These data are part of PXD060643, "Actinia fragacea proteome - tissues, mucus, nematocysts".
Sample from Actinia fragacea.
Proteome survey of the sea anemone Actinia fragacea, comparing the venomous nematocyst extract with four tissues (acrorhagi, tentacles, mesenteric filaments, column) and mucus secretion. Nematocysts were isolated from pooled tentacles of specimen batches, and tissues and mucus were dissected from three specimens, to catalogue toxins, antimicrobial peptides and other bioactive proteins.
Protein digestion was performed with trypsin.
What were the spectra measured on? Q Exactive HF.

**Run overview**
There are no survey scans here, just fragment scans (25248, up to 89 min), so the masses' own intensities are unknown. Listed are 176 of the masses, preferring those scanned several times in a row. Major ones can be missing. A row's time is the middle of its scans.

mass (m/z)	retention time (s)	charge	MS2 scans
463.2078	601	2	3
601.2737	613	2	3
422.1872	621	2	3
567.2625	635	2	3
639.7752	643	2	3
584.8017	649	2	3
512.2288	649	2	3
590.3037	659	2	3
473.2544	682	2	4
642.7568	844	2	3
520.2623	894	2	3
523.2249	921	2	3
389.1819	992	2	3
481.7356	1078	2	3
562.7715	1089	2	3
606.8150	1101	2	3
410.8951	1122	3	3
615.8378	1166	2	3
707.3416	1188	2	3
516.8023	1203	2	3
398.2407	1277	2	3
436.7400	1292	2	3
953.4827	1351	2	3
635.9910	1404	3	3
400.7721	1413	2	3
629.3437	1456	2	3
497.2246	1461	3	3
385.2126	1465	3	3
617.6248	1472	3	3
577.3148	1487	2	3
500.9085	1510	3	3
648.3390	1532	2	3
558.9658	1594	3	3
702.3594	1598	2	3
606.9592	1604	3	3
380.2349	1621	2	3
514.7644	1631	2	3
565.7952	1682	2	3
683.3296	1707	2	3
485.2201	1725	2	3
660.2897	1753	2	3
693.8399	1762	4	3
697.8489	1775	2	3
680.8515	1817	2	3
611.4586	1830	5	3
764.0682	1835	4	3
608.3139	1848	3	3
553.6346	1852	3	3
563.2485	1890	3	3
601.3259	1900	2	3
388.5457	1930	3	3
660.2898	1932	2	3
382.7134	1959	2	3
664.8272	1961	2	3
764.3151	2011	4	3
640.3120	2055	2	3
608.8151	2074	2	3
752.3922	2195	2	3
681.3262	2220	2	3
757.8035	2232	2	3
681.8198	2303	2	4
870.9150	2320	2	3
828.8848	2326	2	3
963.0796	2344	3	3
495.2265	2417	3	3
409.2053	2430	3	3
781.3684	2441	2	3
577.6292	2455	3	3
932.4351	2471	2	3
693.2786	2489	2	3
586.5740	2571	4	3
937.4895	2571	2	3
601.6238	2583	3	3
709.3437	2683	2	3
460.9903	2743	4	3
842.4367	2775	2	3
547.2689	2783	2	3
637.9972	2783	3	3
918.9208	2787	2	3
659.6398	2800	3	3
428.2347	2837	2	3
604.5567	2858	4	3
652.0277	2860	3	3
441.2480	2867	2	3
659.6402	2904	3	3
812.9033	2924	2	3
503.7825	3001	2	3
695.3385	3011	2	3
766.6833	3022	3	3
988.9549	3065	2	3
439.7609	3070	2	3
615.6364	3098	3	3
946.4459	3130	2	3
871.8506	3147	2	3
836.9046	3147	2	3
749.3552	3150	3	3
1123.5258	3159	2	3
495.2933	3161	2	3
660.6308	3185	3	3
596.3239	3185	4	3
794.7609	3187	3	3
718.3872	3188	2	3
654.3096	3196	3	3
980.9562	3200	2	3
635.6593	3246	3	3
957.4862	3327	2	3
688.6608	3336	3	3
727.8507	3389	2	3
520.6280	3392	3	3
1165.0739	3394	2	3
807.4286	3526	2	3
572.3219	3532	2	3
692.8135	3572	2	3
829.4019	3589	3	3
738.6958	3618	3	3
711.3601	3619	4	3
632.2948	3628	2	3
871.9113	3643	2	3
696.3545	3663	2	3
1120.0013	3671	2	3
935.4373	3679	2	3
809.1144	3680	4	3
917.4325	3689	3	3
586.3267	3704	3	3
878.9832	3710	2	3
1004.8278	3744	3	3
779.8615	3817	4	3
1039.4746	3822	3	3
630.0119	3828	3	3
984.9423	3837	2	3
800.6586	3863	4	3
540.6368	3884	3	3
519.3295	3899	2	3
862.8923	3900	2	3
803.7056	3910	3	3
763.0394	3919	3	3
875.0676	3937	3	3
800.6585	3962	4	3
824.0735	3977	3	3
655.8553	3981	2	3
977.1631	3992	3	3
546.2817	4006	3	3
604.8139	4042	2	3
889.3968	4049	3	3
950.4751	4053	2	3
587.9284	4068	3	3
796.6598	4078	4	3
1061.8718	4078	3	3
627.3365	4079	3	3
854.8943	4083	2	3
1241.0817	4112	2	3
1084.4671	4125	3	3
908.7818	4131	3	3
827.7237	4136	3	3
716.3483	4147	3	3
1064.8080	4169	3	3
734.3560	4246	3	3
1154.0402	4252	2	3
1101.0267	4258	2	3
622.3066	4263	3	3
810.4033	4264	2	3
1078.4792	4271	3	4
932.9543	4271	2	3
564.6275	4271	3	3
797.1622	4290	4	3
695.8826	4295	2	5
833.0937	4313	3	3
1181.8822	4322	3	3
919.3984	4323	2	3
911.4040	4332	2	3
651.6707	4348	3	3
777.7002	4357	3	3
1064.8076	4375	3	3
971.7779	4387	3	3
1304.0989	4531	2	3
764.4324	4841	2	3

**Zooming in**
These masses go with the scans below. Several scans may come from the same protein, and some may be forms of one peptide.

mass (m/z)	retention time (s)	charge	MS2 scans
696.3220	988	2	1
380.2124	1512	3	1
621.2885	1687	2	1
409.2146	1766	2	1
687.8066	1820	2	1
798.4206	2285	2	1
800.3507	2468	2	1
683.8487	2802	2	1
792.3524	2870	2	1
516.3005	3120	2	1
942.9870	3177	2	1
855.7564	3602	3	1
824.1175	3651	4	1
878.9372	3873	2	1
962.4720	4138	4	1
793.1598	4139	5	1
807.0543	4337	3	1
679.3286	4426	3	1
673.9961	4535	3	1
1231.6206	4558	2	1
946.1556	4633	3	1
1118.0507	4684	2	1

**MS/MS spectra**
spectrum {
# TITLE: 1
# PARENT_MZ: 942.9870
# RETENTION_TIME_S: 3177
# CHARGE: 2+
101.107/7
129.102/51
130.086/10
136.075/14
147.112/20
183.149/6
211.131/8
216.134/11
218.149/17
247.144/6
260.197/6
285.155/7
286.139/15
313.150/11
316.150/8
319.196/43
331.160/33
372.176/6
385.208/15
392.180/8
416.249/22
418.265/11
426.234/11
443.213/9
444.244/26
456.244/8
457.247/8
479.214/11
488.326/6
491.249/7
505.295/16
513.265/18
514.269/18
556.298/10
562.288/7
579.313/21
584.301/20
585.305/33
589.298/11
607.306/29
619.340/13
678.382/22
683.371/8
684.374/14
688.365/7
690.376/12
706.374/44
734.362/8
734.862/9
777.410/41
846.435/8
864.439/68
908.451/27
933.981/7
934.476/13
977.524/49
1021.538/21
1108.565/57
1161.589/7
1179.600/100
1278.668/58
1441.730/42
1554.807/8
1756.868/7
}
Top candidate: KSDIYVAMLSSANSVTAK - 99%
From: Rab GDP dissociation inhibitor (LOC116301660, A0A6P8IIN4, Actinia tenebrosa)
Assignments:
101.107  a1+
129.102  y1-H2O+
130.086  y1-NH3+
136.075  Y immonium
147.112  y1+
216.134  b2+
218.149  y2+
313.150  b3-H2O+
316.150  internal-SDI
319.196  y3+
331.160  b3+
392.180  internal-DIY
416.249  a4+
418.265  y4+
426.234  b4-H2O+
444.244  b4+
479.214  internal-SDIY
491.249  internal-DIYV
505.295  y5+
579.313  a5+
589.298  b5-H2O+
607.306  b5+
619.340  y6+
678.382  a6+
688.365  b6-H2O+
690.376  y7+
706.374  b6+
734.362  b14++
734.862  b14++ M+1
777.410  b7+
846.435  y9-H2O+
864.439  y9+
908.451  b8+
933.981  prec-H2O++
934.476  prec-NH3++
977.524  y10+
1021.538  b9+
1108.565  b10+
1161.589  y12-H2O+
1179.600  y12+
1278.668  y13+
1441.730  y14+
1554.807  y15+
1756.868  y17+

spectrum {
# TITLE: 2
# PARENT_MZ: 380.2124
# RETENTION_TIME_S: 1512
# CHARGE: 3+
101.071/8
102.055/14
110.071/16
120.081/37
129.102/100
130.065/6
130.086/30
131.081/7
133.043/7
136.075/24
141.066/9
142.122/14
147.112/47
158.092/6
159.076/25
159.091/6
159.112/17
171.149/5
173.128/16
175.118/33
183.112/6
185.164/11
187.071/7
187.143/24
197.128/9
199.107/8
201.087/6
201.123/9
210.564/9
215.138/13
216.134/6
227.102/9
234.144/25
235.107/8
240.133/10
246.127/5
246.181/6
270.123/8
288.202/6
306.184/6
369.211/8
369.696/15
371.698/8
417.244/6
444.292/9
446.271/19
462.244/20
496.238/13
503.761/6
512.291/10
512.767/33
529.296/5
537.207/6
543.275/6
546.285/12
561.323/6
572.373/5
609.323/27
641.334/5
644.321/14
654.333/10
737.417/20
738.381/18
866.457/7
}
Top candidate: ITGEKLDFSK at M+1 - 99%
From: Rab GDP dissociation inhibitor (LOC116301660, A0A6P8IIN4, Actinia tenebrosa)
Assignments:
102.055  E immonium
120.081  F immonium
129.102  y1-H2O+
130.086  y1-NH3+
147.112  y1+
187.143  a2+
197.128  b2-H2O+
215.138  b2+
216.134  y2-H2O+
234.144  y2+
369.211  y6++
462.244  y8++
496.238  y4+
503.761  y9-H2O++
512.767  y9++
529.296  b5+
609.323  y5+
737.417  y6+
866.457  y7+

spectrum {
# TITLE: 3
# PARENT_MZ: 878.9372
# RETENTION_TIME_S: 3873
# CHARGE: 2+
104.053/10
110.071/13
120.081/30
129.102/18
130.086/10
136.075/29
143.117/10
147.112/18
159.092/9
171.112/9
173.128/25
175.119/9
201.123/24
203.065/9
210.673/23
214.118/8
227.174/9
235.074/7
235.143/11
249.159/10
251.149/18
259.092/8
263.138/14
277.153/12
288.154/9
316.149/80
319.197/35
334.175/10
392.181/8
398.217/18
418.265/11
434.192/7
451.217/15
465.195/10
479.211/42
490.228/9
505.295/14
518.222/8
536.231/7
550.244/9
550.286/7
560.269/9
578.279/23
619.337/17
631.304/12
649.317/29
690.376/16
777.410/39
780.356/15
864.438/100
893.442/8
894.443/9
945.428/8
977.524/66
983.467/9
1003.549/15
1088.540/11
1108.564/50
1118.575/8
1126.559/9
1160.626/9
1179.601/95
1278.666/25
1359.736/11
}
Relative to scan 1, this peptide measures about 128.10 Da lighter. The peaks in common include that scan's y4+, y5+, y6+, y7+, y9+, y10+, y12+ and y13+. Shifted by that mass: that scan's b3+ to 203.065 (b2+ here), b4+ to 316.149 (b3+ here), b5+ to 479.211 (b4+ here), b6+ to 578.279 (b5+ here), b7+ to 649.317 (b6+ here).
Top candidate: SDIYVAMLSSANSVTAK - 90%
From: Rab GDP dissociation inhibitor (LOC116301660, A0A6P8IIN4, Actinia tenebrosa)
Assignments:
104.053  M immonium
129.102  y1-H2O+
130.086  y1-NH3+
136.075  Y immonium
143.117  internal-VA-CO
147.112  y1+
171.112  internal-VA
201.123  y2-NH3+
203.065  b2+
235.143  internal-YV-CO
249.159  internal-IY-CO
263.138  internal-YV
277.153  internal-IY
288.154  a3+
316.149  b3+
319.197  y3+
334.175  internal-YVA
392.181  internal-DIY
418.265  y4+
451.217  a4+
479.211  b4+
505.295  y5+
550.286  a5+
560.269  b5-H2O+
578.279  b5+
619.337  y6+
631.304  b6-H2O+
649.317  b6+
690.376  y7+
777.410  y8+
780.356  b7+
864.438  y9+
893.442  b8+
894.443  b8+ M+1
977.524  y10+
1108.564  y11+
1179.601  y12+
1278.666  y13+

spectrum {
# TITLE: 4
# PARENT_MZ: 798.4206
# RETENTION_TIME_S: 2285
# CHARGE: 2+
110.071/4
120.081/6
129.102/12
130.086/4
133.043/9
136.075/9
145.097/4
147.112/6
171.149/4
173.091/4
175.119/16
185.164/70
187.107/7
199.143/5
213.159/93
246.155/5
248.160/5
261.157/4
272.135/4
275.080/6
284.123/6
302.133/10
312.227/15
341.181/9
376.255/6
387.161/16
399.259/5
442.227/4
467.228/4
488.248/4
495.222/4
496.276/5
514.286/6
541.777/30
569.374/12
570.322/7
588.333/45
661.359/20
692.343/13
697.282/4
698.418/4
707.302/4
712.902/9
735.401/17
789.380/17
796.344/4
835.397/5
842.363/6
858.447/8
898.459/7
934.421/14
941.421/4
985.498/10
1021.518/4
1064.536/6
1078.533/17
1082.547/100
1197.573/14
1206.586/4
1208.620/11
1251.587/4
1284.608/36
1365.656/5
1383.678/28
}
Top candidate: IVVSDPSYFPDKTK - 99%
From: Rab GDP dissociation inhibitor (LOC116301660, A0A6P8IIN4, Actinia tenebrosa)
Assignments:
120.081  F immonium
129.102  y1-H2O+
130.086  y1-NH3+
136.075  Y immonium
147.112  y1+
171.149  internal-VV-CO
185.164  a2+
187.107  internal-VS
199.143  internal-VV
213.159  b2+
248.160  y2+
284.123  internal-VSD-H2O
302.133  internal-VSD
312.227  b3+
341.181  internal-PDK
376.255  y3+
399.259  b4+
442.227  internal-PDKT
488.248  internal-FPDK
495.222  internal-PSYF
496.276  b5-H2O+
514.286  b5+
541.777  y9++
570.322  y5-H2O+
588.333  y5+
692.343  y12++
707.302  internal-PSYFPD
735.401  y6+
898.459  y7+
985.498  y8+
1064.536  y9-H2O+
1082.547  y9+
1197.573  y10+
1284.608  y11+
1365.656  y12-H2O+
1383.678  y12+

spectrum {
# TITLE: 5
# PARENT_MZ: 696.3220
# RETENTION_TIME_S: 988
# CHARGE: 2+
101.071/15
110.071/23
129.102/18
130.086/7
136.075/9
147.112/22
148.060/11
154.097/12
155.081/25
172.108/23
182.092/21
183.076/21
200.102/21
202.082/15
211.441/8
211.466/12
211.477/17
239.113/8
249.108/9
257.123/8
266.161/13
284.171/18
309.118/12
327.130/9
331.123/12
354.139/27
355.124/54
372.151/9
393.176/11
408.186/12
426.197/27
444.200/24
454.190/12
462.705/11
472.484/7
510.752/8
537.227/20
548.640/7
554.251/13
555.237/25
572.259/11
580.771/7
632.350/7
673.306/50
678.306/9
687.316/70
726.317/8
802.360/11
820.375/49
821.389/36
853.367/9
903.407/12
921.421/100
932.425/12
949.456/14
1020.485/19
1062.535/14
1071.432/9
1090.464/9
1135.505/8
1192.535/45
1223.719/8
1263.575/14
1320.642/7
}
Top candidate: QAGDVTFTQC[+57.0215]HK - 99%
From: Serine-arginine protein 55-like (LOC116306158, A0A6P8IXE9, Actinia tenebrosa)
Assignments:
101.071  a1+
110.071  H immonium
129.102  y1-H2O+
130.086  y1-NH3+
147.112  y1+
172.108  a2+
182.092  b2-H2O+
183.076  b2-NH3+
200.102  b2+
239.113  b3-H2O+
257.123  b3+
266.161  y2-H2O+
284.171  y2+
354.139  b4-H2O+
355.124  b4-NH3+
372.151  b4+
444.200  y3+
454.190  b5-NH3+
510.752  y8++
554.251  b6-H2O+
555.237  b6-NH3+
572.259  b6+
673.306  y5+
687.316  prec-H2O++
820.375  b8+
903.407  y7-H2O+
921.421  y7+
1020.485  y8+
1090.464  b10-H2O+
1135.505  y9+
1192.535  y10+
1263.575  y11+

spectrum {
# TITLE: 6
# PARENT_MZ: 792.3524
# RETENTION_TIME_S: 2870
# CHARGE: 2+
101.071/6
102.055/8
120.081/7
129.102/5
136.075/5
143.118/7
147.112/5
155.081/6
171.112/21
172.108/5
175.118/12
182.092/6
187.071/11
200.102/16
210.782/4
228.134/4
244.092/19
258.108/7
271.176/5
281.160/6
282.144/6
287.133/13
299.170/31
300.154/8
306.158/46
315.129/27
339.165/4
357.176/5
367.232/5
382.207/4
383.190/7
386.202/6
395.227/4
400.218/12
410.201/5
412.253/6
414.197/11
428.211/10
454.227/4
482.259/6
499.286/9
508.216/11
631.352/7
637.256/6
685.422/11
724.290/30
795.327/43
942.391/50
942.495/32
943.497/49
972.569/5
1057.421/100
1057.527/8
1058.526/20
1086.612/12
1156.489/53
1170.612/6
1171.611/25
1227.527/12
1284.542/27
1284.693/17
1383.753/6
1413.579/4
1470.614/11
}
Top candidate: IGEGAVDFASESDMR - 99%
From: Serine-arginine protein 55-like (LOC116306158, A0A6P8IXE9, Actinia tenebrosa)
Assignments:
102.055  E immonium
120.081  F immonium
143.118  a2+
171.112  b2+
175.118  y1+
187.071  internal-GE
228.134  internal-GAV
244.092  internal-GEG
258.108  internal-EGA
282.144  b3-H2O+
300.154  b3+
306.158  y2+
315.129  internal-GEGA
339.165  b4-H2O+
357.176  b4+
400.218  a5+
410.201  b5-H2O+
428.211  b5+
508.216  y4+
637.256  y5+
724.290  y6+
795.327  y7+
942.391  y8+
1057.421  y9+
1156.489  y10+
1227.527  y11+
1284.542  y12+
1413.579  y13+
1470.614  y14+

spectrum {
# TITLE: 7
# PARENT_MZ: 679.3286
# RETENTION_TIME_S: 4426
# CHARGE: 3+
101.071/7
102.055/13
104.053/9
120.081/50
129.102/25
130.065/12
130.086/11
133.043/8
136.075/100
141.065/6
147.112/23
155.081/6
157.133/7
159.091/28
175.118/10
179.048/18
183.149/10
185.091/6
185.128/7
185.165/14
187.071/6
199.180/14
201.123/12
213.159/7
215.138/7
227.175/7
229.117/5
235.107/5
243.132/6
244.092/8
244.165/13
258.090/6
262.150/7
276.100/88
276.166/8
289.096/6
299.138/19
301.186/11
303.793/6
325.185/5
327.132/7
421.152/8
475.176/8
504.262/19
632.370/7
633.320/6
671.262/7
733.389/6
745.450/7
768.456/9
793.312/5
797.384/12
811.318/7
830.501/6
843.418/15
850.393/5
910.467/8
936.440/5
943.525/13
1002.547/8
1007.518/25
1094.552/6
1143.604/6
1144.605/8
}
Top candidate: YYGGETASLSPLNM[+15.9949]LFEK - 90%
From: Rab GDP dissociation inhibitor (LOC116301660, A0A6P8IIN4, Actinia tenebrosa)
Assignments:
102.055  E immonium
104.053  M immonium
120.081  F immonium
129.102  y1-H2O+
130.086  y1-NH3+
136.075  Y immonium
147.112  y1+
244.092  internal-GGE
299.138  a2+
325.185  internal-PLN
327.132  b2+
504.262  y8++
671.262  b6+
733.389  y6-CH4SO+
797.384  y6+
811.318  b8-H2O+
910.467  y7+
943.525  y8-CH4SO+
1007.518  y8+
1094.552  y9+

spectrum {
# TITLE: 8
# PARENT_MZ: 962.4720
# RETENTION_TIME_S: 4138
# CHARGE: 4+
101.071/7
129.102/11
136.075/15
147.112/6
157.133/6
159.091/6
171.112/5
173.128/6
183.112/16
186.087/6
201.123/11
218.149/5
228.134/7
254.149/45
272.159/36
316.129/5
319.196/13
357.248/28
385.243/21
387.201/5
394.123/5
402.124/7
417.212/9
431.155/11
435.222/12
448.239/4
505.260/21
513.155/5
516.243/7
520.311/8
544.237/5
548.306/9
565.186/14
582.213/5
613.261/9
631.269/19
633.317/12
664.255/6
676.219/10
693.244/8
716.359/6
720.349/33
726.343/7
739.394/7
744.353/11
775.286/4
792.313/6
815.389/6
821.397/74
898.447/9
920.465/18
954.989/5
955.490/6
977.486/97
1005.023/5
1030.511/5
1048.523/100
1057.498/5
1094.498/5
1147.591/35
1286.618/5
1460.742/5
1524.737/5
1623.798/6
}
Top candidate: LSAIYGGTYMLDKPVEGIVYDDNGQVAGVTSQGETAK - 99%
From: Rab GDP dissociation inhibitor (LOC116301660, A0A6P8IIN4, Actinia tenebrosa)
Assignments:
101.071  Q immonium
129.102  y1-H2O+
136.075  Y immonium
147.112  y1+
171.112  internal-GI
173.128  a2+
183.112  b2-H2O+
186.087  internal-GQ
201.123  b2+
218.149  y2+
228.134  internal-QV
254.149  b3-H2O+
272.159  b3+
319.196  y3+
357.248  a4+
385.243  b4+
394.123  internal-YDD
402.124  internal-DDNG
435.222  internal-SAIY
448.239  y4+
505.260  y5+
520.311  a5+
548.306  b5+
633.317  y6+
720.349  y7+
821.397  y8+
898.447  b17++
920.465  y9+
954.989  b18++
955.490  b18++ M+1
977.486  y10+
1030.511  y11-H2O+
1048.523  y11+
1057.498  b10+
1147.591  y12+
1286.618  b24++

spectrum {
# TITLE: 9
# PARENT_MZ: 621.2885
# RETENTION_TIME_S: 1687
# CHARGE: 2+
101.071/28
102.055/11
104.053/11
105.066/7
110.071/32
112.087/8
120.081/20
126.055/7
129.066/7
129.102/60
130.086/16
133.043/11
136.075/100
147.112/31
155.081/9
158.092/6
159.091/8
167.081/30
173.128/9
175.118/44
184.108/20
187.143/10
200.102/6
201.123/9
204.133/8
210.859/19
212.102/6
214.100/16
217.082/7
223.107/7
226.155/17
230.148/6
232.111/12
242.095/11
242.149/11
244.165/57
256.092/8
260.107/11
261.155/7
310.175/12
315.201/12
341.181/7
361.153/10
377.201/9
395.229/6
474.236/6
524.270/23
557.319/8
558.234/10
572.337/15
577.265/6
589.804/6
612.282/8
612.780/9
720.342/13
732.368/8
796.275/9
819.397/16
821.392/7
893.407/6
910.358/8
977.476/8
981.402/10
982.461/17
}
Top candidate: QMYSC[+57.0215]GSLAPK - 99%
From: Uncharacterized protein LOC116295668 (LOC116295668, A0A6P8HVQ5, Actinia tenebrosa)
Assignments:
101.071  a1+
104.053  M immonium
129.102  y1-H2O+
130.086  y1-NH3+
133.043  C(cam) immonium
136.075  Y immonium
147.112  y1+
226.155  y2-H2O+
232.111  a2+
242.095  b2-H2O+
244.165  y2+
260.107  b2+
315.201  y3+
572.337  y6+
612.282  prec-H2O++
612.780  prec-H2O++ M+1
732.368  y7+
796.275  b7-H2O+
819.397  y8+
982.461  y9+

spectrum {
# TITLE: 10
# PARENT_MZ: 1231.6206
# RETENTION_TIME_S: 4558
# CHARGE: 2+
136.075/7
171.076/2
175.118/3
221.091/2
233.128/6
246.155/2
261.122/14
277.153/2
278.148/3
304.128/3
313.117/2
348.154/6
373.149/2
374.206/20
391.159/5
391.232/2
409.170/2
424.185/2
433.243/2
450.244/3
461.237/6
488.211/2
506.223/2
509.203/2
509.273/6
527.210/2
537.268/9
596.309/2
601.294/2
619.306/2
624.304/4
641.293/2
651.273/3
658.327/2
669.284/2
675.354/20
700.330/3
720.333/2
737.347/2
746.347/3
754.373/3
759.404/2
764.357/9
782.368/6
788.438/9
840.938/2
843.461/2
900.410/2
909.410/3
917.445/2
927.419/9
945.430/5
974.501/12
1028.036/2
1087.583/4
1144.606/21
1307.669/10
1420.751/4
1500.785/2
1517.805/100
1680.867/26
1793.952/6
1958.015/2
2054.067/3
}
Top candidate: YGTSPYLYPLYGLGELPQGFAR - 99%
From: Rab GDP dissociation inhibitor (LOC116301660, A0A6P8IIN4, Actinia tenebrosa)
Assignments:
136.075  Y immonium
175.118  y1+
221.091  b2+
233.128  internal-PY-CO
246.155  y2+
261.122  internal-PY
277.153  internal-YL
304.128  b3-H2O+
348.154  internal-SPY
374.206  internal-PYL
391.159  b4-H2O+
409.170  b4+
450.244  y4+
461.237  internal-SPYL
488.211  b5-H2O+
506.223  b5+
537.268  internal-PYLY
641.293  a6+
651.273  b6-H2O+
658.327  y6-NH3+
669.284  b6+
675.354  y6+
754.373  a7+
759.404  y14++
764.357  b7-H2O+
782.368  b7+
788.438  y7+
840.938  y15++
927.419  b8-H2O+
945.430  b8+
974.501  y9+
1087.583  y10+
1144.606  y11+
1307.669  y12+
1420.751  y13+
1500.785  y14-NH3+
1517.805  y14+
1680.867  y15+
1793.952  y16+
2054.067  y18+

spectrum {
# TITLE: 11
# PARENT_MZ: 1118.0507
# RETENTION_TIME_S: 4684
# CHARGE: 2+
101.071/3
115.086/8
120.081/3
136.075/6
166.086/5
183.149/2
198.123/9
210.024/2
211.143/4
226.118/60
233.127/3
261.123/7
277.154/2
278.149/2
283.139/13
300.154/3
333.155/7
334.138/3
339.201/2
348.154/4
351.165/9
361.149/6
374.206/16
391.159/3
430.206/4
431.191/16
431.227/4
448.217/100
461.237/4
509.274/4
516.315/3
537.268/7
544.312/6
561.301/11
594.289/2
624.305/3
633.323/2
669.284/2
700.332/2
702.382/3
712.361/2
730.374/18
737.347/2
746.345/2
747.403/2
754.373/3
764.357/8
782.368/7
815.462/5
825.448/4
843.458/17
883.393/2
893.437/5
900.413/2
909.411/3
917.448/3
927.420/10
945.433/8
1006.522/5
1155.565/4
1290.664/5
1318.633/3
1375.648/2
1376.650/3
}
Against scan 10, the neutral mass is about 227.14 Da lighter. The peaks in common include scan 10's b6+, b7+ and b8+. Shifted by that mass: that scan's y6+ to 448.217 (y4+ here), y7+ to 561.301 (y5+ here), y14+ to 1290.664 (y12+ here).
Top candidate: YGTSPYLYPLYGLGELPQGF - 99%
From: Rab GDP dissociation inhibitor (LOC116301660, A0A6P8IIN4, Actinia tenebrosa)
Assignments:
101.071  Q immonium
120.081  F immonium
136.075  Y immonium
166.086  y1+
183.149  internal-PL-CO
198.123  internal-PQ-CO
211.143  internal-PL
226.118  internal-PQ
233.127  internal-PY-CO
261.123  internal-PY
277.154  internal-YL
283.139  internal-PQG
300.154  internal-LGE
333.155  y3-H2O+
334.138  y3-NH3+
339.201  internal-LPQ
348.154  internal-SPY
351.165  y3+
374.206  internal-PYL
391.159  b4-H2O+
430.206  y4-H2O+
431.191  y4-NH3+
431.227  internal-PLYG
448.217  y4+
461.237  internal-SPYL
537.268  internal-PYLY
544.312  internal-PLYGL
561.301  y5+
669.284  b6+
747.403  internal-PYLYPL
754.373  a7+
764.357  b7-H2O+
782.368  b7+
927.420  b8-H2O+
945.433  b8+
1155.565  b10+
1290.664  y12+
1318.633  b11+
1375.648  b12+
1376.650  b12+ M+1

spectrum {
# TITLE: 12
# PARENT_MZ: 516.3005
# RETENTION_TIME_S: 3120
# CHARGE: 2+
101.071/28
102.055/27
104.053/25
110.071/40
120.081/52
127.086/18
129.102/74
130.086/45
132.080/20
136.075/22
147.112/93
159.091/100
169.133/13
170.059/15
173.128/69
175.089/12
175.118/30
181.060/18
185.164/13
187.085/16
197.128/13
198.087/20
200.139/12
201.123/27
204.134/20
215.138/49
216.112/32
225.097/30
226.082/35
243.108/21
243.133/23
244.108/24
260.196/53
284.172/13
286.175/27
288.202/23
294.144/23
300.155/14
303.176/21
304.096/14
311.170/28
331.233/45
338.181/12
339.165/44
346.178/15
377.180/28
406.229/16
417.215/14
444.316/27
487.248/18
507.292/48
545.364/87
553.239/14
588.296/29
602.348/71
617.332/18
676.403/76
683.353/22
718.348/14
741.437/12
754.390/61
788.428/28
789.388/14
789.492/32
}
Top candidate: QNLMTLALK - 99%
From: Collagen alpha-1(II) chain-like isoform X1 (LOC116293594, A0A6P8HWE3, Actinia tenebrosa)
Assignments:
101.071  a1+
104.053  M immonium
129.102  y1-H2O+
130.086  y1-NH3+
147.112  y1+
225.097  b2-H2O+
226.082  b2-NH3+
243.108  b2+
260.196  y2+
286.175  internal-TLA
331.233  y3+
338.181  b3-H2O+
339.165  b3-NH3+
346.178  internal-LMT
417.215  internal-MTLA
444.316  y4+
507.292  prec-H2O++
545.364  y5+
676.403  y6+
683.353  b6-H2O+
754.390  b7-H2O+
789.492  y7+

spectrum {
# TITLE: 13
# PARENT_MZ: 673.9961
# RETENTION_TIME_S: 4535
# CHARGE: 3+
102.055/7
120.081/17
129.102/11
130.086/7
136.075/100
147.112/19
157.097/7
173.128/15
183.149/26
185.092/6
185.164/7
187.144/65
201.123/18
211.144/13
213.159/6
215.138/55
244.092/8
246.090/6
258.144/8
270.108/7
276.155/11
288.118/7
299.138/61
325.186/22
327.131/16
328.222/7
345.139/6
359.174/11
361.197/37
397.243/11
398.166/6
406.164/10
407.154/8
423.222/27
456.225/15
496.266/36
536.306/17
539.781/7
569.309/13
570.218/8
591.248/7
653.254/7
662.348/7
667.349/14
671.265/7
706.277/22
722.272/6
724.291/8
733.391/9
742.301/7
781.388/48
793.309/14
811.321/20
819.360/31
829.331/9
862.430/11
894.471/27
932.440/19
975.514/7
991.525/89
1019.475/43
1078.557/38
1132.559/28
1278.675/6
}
Against scan 7, the neutral mass is about 16.00 Da lighter. Recurring here: scan 7's b2+, b6+ and y1+. Moved by the same mass, divided by the ion's charge: scan 7's y6+ to 781.388, y7+ to 894.471, y8+ to 991.525, y8++ to 496.266, y9+ to 1078.557.
Top candidate: YYGGETASLSPLNMLFEK - 99%
From: Rab GDP dissociation inhibitor (LOC116301660, A0A6P8IIN4, Actinia tenebrosa)
Assignments:
102.055  E immonium
120.081  F immonium
129.102  y1-H2O+
130.086  y1-NH3+
136.075  Y immonium
147.112  y1+
157.097  internal-SP-CO
173.128  internal-SL-CO
183.149  internal-PL-CO
185.092  internal-SP
201.123  internal-SL
211.144  internal-PL
244.092  internal-GGE
246.090  internal-NM
258.144  y2-H2O+
270.108  internal-GET-H2O
276.155  y2+
288.118  internal-GET
299.138  a2+
325.186  internal-PLN
327.131  b2+
345.139  internal-GGET
359.174  internal-LNM
407.154  internal-YGGE
423.222  y3+
456.225  internal-PLNM
496.266  y8++
536.306  y4+
539.781  y9++
569.309  internal-PLNML
570.218  b5+
653.254  b6-H2O+
667.349  y5+
671.265  b6+
724.291  b7-H2O+
742.301  b7+
781.388  y6+
811.321  b8-H2O+
829.331  b8+
894.471  y7+
991.525  y8+
1078.557  y9+
1278.675  y11+

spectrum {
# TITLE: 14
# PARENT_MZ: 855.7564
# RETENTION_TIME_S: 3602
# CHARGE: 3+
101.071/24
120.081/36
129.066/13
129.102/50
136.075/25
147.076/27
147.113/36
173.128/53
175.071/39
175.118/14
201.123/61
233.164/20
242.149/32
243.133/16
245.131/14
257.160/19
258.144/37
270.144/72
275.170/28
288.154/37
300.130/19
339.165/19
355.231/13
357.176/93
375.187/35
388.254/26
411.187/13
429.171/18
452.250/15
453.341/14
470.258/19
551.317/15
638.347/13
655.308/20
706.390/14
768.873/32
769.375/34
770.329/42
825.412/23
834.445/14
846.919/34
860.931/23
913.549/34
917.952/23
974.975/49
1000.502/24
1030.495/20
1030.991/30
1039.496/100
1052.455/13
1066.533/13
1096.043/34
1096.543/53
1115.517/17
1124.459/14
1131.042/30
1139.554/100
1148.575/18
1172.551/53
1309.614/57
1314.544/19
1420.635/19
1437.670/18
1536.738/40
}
Top candidate: SSISIENNAIVQHGDQFSSYLQK - 99%
From: Uncharacterized protein LOC116295668 (LOC116295668, A0A6P8HVQ5, Actinia tenebrosa)
Assignments:
101.071  Q immonium
120.081  F immonium
129.102  y1-H2O+
136.075  Y immonium
147.076  a2+
147.113  y1+
173.128  internal-SI-CO
175.071  b2+
201.123  internal-SI
242.149  internal-LQ
243.133  internal-IE
257.160  y2-H2O+
258.144  y2-NH3+
270.144  b3-H2O+
275.170  y2+
288.154  b3+
300.130  internal-NNA
357.176  b4-H2O+
375.187  b4+
388.254  y3+
429.171  internal-ENNA
470.258  b5-H2O+
551.317  y4+
638.347  y5+
655.308  y11++
768.873  y13++
769.375  y13++ M+1
825.412  y14++
860.931  y15++
917.952  y16++
974.975  y17++
1000.502  y8+
1030.495  y18-H2O++
1030.991  y18-NH3++
1039.496  y18++
1096.043  y19++
1096.543  y19++ M+1
1131.042  y20-NH3++
1139.554  y20++
1172.551  y10+
1309.614  y11+
1420.635  y12-NH3+
1437.670  y12+
1536.738  y13+

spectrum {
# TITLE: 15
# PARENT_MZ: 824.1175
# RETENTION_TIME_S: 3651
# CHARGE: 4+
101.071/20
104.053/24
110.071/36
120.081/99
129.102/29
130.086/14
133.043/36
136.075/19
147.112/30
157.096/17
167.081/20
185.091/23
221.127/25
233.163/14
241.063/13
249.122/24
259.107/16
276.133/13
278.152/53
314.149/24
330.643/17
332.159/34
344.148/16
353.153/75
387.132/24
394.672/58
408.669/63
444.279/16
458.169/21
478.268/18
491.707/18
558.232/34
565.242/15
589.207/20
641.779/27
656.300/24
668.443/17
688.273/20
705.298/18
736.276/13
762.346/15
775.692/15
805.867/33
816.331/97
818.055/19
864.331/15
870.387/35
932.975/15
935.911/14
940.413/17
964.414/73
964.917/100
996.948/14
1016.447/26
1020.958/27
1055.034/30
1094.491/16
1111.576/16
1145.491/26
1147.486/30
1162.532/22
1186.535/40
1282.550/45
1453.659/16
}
Top candidate: no peptide assigned

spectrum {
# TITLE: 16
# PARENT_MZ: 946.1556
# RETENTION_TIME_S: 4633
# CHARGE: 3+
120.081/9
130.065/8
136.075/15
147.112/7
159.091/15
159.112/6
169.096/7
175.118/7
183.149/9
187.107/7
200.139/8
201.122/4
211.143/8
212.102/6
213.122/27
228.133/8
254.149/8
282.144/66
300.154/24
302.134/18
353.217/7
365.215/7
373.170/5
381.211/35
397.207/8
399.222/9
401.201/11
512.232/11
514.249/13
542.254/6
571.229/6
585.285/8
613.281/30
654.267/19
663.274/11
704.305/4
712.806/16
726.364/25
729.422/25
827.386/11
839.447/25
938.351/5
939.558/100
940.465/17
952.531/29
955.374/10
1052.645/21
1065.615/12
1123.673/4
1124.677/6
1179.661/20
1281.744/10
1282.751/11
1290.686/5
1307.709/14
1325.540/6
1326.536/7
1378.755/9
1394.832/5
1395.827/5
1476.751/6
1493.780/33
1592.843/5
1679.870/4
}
Top candidate: QVGYDNDYWTTVIGTALPLPSGILSR - 90%
From: Uncharacterized protein LOC116301511 (LOC116301511, A0A6P8II92, Actinia tenebrosa)
Assignments:
136.075  Y immonium
159.091  W immonium
175.118  y1+
200.139  a2+
228.133  b2+
365.215  y7++
729.422  y7+
938.351  b8-NH3+
939.558  y9+
955.374  b8+
1052.645  y10+
1123.673  y11+
1281.744  y13+
1282.751  y13+ M+1
1325.540  b11-H2O+
1326.536  b11-H2O+ M+1
1394.832  y14+
1395.827  y14+ M+1

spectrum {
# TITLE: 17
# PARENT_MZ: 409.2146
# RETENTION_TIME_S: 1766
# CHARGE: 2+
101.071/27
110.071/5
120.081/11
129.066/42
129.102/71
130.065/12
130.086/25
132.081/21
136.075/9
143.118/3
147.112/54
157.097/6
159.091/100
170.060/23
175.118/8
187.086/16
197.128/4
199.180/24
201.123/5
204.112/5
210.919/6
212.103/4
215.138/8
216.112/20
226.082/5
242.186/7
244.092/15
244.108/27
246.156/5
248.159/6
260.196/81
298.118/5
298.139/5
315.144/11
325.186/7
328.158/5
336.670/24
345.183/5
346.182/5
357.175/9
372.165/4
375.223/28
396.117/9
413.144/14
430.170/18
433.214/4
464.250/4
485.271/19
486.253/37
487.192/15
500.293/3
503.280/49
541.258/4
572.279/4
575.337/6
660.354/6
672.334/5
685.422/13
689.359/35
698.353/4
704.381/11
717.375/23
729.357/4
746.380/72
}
Top candidate: AGWQDLK - 99%
From: Serine-arginine protein 55-like (LOC116306158, A0A6P8IXE9, Actinia tenebrosa)
Assignments:
101.071  a2+
129.066  b2+
129.102  y1-H2O+
130.086  y1-NH3+
147.112  y1+
159.091  W immonium
216.112  internal-GW-CO
242.186  y2-H2O+
244.092  internal-QD
244.108  internal-GW
260.196  y2+
315.144  b3+
336.670  y5-NH3++
345.183  y5++
357.175  internal-QDL
372.165  internal-GWQ
375.223  y3+
430.170  internal-WQD
485.271  y4-H2O+
486.253  y4-NH3+
487.192  internal-GWQD
503.280  y4+
672.334  y5-NH3+
689.359  y5+
729.357  y6-NH3+
746.380  y6+

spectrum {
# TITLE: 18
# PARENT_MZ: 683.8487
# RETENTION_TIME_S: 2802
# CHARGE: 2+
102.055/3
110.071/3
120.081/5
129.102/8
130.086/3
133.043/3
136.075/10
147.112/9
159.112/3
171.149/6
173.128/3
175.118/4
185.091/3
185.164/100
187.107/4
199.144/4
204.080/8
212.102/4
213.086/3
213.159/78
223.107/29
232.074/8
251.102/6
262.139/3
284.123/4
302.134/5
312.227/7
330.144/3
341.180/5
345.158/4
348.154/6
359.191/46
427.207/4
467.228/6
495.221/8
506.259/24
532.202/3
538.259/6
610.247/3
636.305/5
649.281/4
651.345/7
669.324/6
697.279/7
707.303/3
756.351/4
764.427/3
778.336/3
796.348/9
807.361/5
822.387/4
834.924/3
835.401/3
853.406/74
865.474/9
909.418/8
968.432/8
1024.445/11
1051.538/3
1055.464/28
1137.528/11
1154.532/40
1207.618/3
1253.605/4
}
Relative to scan 4, the neutral mass is about 229.14 Da lighter. The peaks in common include scan 4's b2+, b3+ and y1+. Shifted by that mass: that scan's y5+ to 359.191 (y3+ here), y6+ to 506.259 (y4+ here), y7+ to 669.324 (y5+ here), y8+ to 756.351 (y6+ here), y9+ to 853.406 (y7+ here).
Top candidate: IVVSDPSYFPDK - 99%
From: Rab GDP dissociation inhibitor (LOC116301660, A0A6P8IIN4, Actinia tenebrosa)
Assignments:
120.081  F immonium
129.102  y1-H2O+
130.086  y1-NH3+
136.075  Y immonium
147.112  y1+
159.112  internal-VS-CO
171.149  internal-VV-CO
185.091  internal-PS
185.164  a2+
187.107  internal-VS
199.144  internal-VV
213.086  internal-DP
213.159  b2+
223.107  internal-SY-CO
251.102  internal-SY
262.139  y2+
284.123  internal-VSD-H2O
302.134  internal-VSD
312.227  b3+
330.144  internal-PSY-H2O
341.180  y3-H2O+
348.154  internal-PSY
359.191  y3+
427.207  y7++
495.221  internal-PSYF
506.259  y4+
669.324  y5+
707.303  internal-PSYFPD
756.351  y6+
835.401  y7-H2O+
853.406  y7+
968.432  y8+
1055.464  y9+
1154.532  y10+
1253.605  y11+

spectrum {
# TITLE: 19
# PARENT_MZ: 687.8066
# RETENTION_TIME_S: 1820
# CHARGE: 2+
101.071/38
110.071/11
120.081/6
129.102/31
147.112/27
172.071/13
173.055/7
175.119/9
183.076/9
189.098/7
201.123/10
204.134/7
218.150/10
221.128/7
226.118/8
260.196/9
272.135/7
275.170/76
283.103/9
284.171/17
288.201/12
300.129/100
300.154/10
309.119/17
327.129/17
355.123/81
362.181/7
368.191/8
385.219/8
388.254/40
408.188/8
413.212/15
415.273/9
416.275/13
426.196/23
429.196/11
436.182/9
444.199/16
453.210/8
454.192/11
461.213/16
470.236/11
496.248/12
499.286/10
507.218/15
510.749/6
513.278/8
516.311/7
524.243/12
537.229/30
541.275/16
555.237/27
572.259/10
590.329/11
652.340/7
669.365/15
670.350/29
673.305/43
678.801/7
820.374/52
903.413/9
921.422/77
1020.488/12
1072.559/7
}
Against scan 5, this peptide measures about 17.03 Da lighter. Shared peaks include scan 5's y1+, y2+, y3+, y5+, y7+, y8+ and y8++. Moved by the same mass: that scan's b2+ to 183.076, b4+ to 355.123, b6+ to 555.237.
Top candidate: [-17.0265]-QAGDVTFTQC[+57.0215]HK - 99%
From: Serine-arginine protein 55-like (LOC116306158, A0A6P8IXE9, Actinia tenebrosa)
Assignments:
101.071  Q immonium
110.071  H immonium
120.081  F immonium
129.102  y1-H2O+
147.112  y1+
173.055  internal-GD
183.076  b2+
201.123  internal-VT
284.171  y2+
327.129  a4+
355.123  b4+
426.196  a5+
436.182  b5-H2O+
444.199  y3+
454.192  b5+
461.213  y7++
510.749  y8++
537.229  b6-H2O+
555.237  b6+
572.259  y4+
673.305  y5+
678.801  prec-H2O++
820.374  y6+
903.413  y7-H2O+
921.422  y7+
1020.488  y8+

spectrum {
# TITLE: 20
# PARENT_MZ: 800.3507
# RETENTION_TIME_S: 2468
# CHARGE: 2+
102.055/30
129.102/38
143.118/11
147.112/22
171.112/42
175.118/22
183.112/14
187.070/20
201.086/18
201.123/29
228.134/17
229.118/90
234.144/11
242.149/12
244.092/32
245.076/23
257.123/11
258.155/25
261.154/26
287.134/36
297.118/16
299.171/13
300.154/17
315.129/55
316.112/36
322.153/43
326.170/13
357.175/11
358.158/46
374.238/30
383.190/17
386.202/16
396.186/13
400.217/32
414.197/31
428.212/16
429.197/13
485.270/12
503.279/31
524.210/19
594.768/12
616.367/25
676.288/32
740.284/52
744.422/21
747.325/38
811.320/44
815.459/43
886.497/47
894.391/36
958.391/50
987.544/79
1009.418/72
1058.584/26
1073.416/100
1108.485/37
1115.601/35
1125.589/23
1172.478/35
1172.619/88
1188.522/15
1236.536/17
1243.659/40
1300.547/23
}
Relative to scan 6, the neutral mass is about 16.00 Da heavier. The peaks in common include scan 6's b2+, b3+, b4+, b5+ and y1+. Moved by the same mass: scan 6's y2+ to 322.153, y4+ to 524.210, y6+ to 740.284, y7+ to 811.320, y8+ to 958.391.
Top candidate: IGEGAVDFASESDM[+15.9949]R - 99%
From: Serine-arginine protein 55-like (LOC116306158, A0A6P8IXE9, Actinia tenebrosa)
Assignments:
102.055  E immonium
143.118  a2+
171.112  b2+
175.118  y1+
228.134  internal-GAV
244.092  internal-GEG
258.155  y2-CH4SO+
300.154  b3+
315.129  internal-GEGA
322.153  y2+
357.175  b4+
400.217  a5+
428.212  b5+
524.210  y4+
676.288  y6-CH4SO+
740.284  y6+
747.325  y7-CH4SO+
811.320  y7+
894.391  y8-CH4SO+
958.391  y8+
1009.418  y9-CH4SO+
1073.416  y9+
1108.485  y10-CH4SO+
1172.478  y10+
1300.547  y12+
Further peaks fit a co-eluting peptide: LDEAGGATAAQLELNK [z=2] - y1+ 147.112, b2+ 229.118, y2+ 261.154, b3+ 358.158, y3+ 374.238, b4+ 429.197, y4+ 503.279, y5+ 616.367, y6+ 744.422, y7+ 815.459, y8+ 886.497, y9+ 987.544, y10+ 1058.584, y11+ 1115.601, y12+ 1172.619, y13+ 1243.659

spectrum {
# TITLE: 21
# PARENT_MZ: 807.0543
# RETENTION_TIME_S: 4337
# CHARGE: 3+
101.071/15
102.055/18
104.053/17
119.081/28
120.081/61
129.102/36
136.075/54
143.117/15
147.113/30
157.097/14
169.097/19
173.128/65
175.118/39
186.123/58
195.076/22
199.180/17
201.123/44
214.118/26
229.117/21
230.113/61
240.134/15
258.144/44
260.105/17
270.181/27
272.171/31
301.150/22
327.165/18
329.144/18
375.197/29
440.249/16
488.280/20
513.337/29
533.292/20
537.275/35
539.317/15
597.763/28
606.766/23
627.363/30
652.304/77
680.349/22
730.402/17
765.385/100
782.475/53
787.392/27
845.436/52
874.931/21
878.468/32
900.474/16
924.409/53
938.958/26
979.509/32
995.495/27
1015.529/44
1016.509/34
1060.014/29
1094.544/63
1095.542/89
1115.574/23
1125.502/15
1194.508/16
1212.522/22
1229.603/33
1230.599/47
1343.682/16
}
Top candidate: MQALHVTDDNSLDTLLDQSFR - 99%
From: Uncharacterized protein LOC116304957 (LOC116304957, A0A6P8IUK3, Actinia tenebrosa)
Assignments:
101.071  Q immonium
104.053  M immonium
120.081  F immonium
175.118  y1+
260.105  b2+
537.275  y4+
597.763  b11-H2O++
606.766  b11++
652.304  y5+
680.349  b6+
765.385  y6+
878.468  y7+
979.509  y8+
1094.544  y9+
1125.502  b10+
1194.508  b11-H2O+
1212.522  b11+

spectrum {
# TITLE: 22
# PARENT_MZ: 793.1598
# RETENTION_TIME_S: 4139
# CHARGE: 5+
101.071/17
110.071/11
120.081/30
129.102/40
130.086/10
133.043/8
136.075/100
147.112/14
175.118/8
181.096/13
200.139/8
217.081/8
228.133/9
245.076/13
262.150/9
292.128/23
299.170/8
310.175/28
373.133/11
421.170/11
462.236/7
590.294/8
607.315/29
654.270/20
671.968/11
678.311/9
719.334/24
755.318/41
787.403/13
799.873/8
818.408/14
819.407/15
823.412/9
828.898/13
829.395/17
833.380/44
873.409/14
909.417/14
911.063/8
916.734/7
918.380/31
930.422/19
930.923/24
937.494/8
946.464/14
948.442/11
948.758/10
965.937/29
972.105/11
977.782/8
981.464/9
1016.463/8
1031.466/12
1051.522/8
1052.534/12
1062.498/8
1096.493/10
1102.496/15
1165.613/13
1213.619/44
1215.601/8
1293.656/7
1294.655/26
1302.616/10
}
Top candidate: KTTMQEVYDKFGLDC[+57.0215]NTADFTGHSLALYTNDDYK - 90%
From: Rab GDP dissociation inhibitor (LOC116301660, A0A6P8IIN4, Actinia tenebrosa)
Assignments:
101.071  Q immonium
110.071  H immonium
120.081  F immonium
129.102  y1-H2O+
130.086  y1-NH3+
133.043  C(cam) immonium
136.075  Y immonium
147.112  y1+
310.175  y2+
462.236  b4+
590.294  b5+
654.270  y5+
719.334  b6+
755.318  y6+
818.408  b7+
828.898  b14++
829.395  b14++ M+1
918.380  y7+
930.422  y16++
930.923  y16++ M+1
965.937  b16++
977.782  b26+++
981.464  b8+
1016.463  b17++
1031.466  y8+
1096.493  b9+
1102.496  y9+
1302.616  y11+
Further peaks fit a co-eluting peptide: YQELDIEVFDSVK [z=2] - b2+ 292.128, b3+ 421.170, y7+ 823.412, y9+ 1051.522, y11+ 1293.656

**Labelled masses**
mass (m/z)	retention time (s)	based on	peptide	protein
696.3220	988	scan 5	QAGDVTFTQC[+57.0215]HK	Serine-arginine protein 55-like (A0A6P8IXE9)
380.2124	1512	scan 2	ITGEKLDFSK at M+1	Rab GDP dissociation inhibitor (A0A6P8IIN4)
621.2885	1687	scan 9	QMYSC[+57.0215]GSLAPK	Uncharacterized protein LOC116295668 (A0A6P8HVQ5)
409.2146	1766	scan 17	AGWQDLK	Serine-arginine protein 55-like (A0A6P8IXE9)
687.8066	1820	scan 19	[-17.0265]-QAGDVTFTQC[+57.0215]HK	Serine-arginine protein 55-like (A0A6P8IXE9)
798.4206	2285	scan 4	IVVSDPSYFPDKTK	Rab GDP dissociation inhibitor (A0A6P8IIN4)
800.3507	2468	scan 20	IGEGAVDFASESDM[+15.9949]R	Serine-arginine protein 55-like (A0A6P8IXE9)
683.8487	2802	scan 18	IVVSDPSYFPDK	Rab GDP dissociation inhibitor (A0A6P8IIN4)
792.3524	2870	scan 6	IGEGAVDFASESDMR	Serine-arginine protein 55-like (A0A6P8IXE9)
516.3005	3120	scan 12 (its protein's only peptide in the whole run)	QNLMTLALK	Collagen alpha-1(II) chain-like isoform X1 (A0A6P8HWE3) (rests on one peptide)
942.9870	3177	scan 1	KSDIYVAMLSSANSVTAK	Rab GDP dissociation inhibitor (A0A6P8IIN4)
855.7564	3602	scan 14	SSISIENNAIVQHGDQFSSYLQK	Uncharacterized protein LOC116295668 (A0A6P8HVQ5)
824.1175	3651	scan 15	unknown	-
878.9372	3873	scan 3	SDIYVAMLSSANSVTAK	Rab GDP dissociation inhibitor (A0A6P8IIN4)
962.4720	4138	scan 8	LSAIYGGTYMLDKPVEGIVYDDNGQVAGVTSQGETAK	Rab GDP dissociation inhibitor (A0A6P8IIN4)
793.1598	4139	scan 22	KTTMQEVYDKFGLDC[+57.0215]NTADFTGHSLALYTNDDYK	Rab GDP dissociation inhibitor (A0A6P8IIN4)
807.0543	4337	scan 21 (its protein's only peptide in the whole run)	MQALHVTDDNSLDTLLDQSFR	Uncharacterized protein LOC116304957 (A0A6P8IUK3) (rests on one peptide)
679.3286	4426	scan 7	YYGGETASLSPLNM[+15.9949]LFEK	Rab GDP dissociation inhibitor (A0A6P8IIN4)
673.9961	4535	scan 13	YYGGETASLSPLNMLFEK	Rab GDP dissociation inhibitor (A0A6P8IIN4)
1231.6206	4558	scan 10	YGTSPYLYPLYGLGELPQGFAR	Rab GDP dissociation inhibitor (A0A6P8IIN4)
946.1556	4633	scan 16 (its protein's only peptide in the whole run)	QVGYDNDYWTTVIGTALPLPSGILSR	Uncharacterized protein LOC116301511 (A0A6P8II92) (rests on one peptide)
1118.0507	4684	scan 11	YGTSPYLYPLYGLGELPQGF	Rab GDP dissociation inhibitor (A0A6P8IIN4)

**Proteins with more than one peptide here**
- Scans 1, 2, 3, 4, 7, 8, 10, 11, 13, 18 and 22: 10 peptides of Rab GDP dissociation inhibitor (LOC116301660, A0A6P8IIN4, Actinia tenebrosa). These scans cover residues 38-55, 164-197, 218-276, 279-292, 329-346 and 424-433 of its 442 residues.
- Scans 5, 6, 17, 19 and 20: 3 peptides of Serine-arginine protein 55-like (LOC116306158, A0A6P8IXE9, Actinia tenebrosa). These scans cover residues 123-129, 134-145 and 148-162 of its 245 residues.
- Scans 9 and 14: 2 peptides of Uncharacterized protein LOC116295668 (LOC116295668, A0A6P8HVQ5, Actinia tenebrosa). These scans cover residues 256-278 and 526-536 of its 688 residues.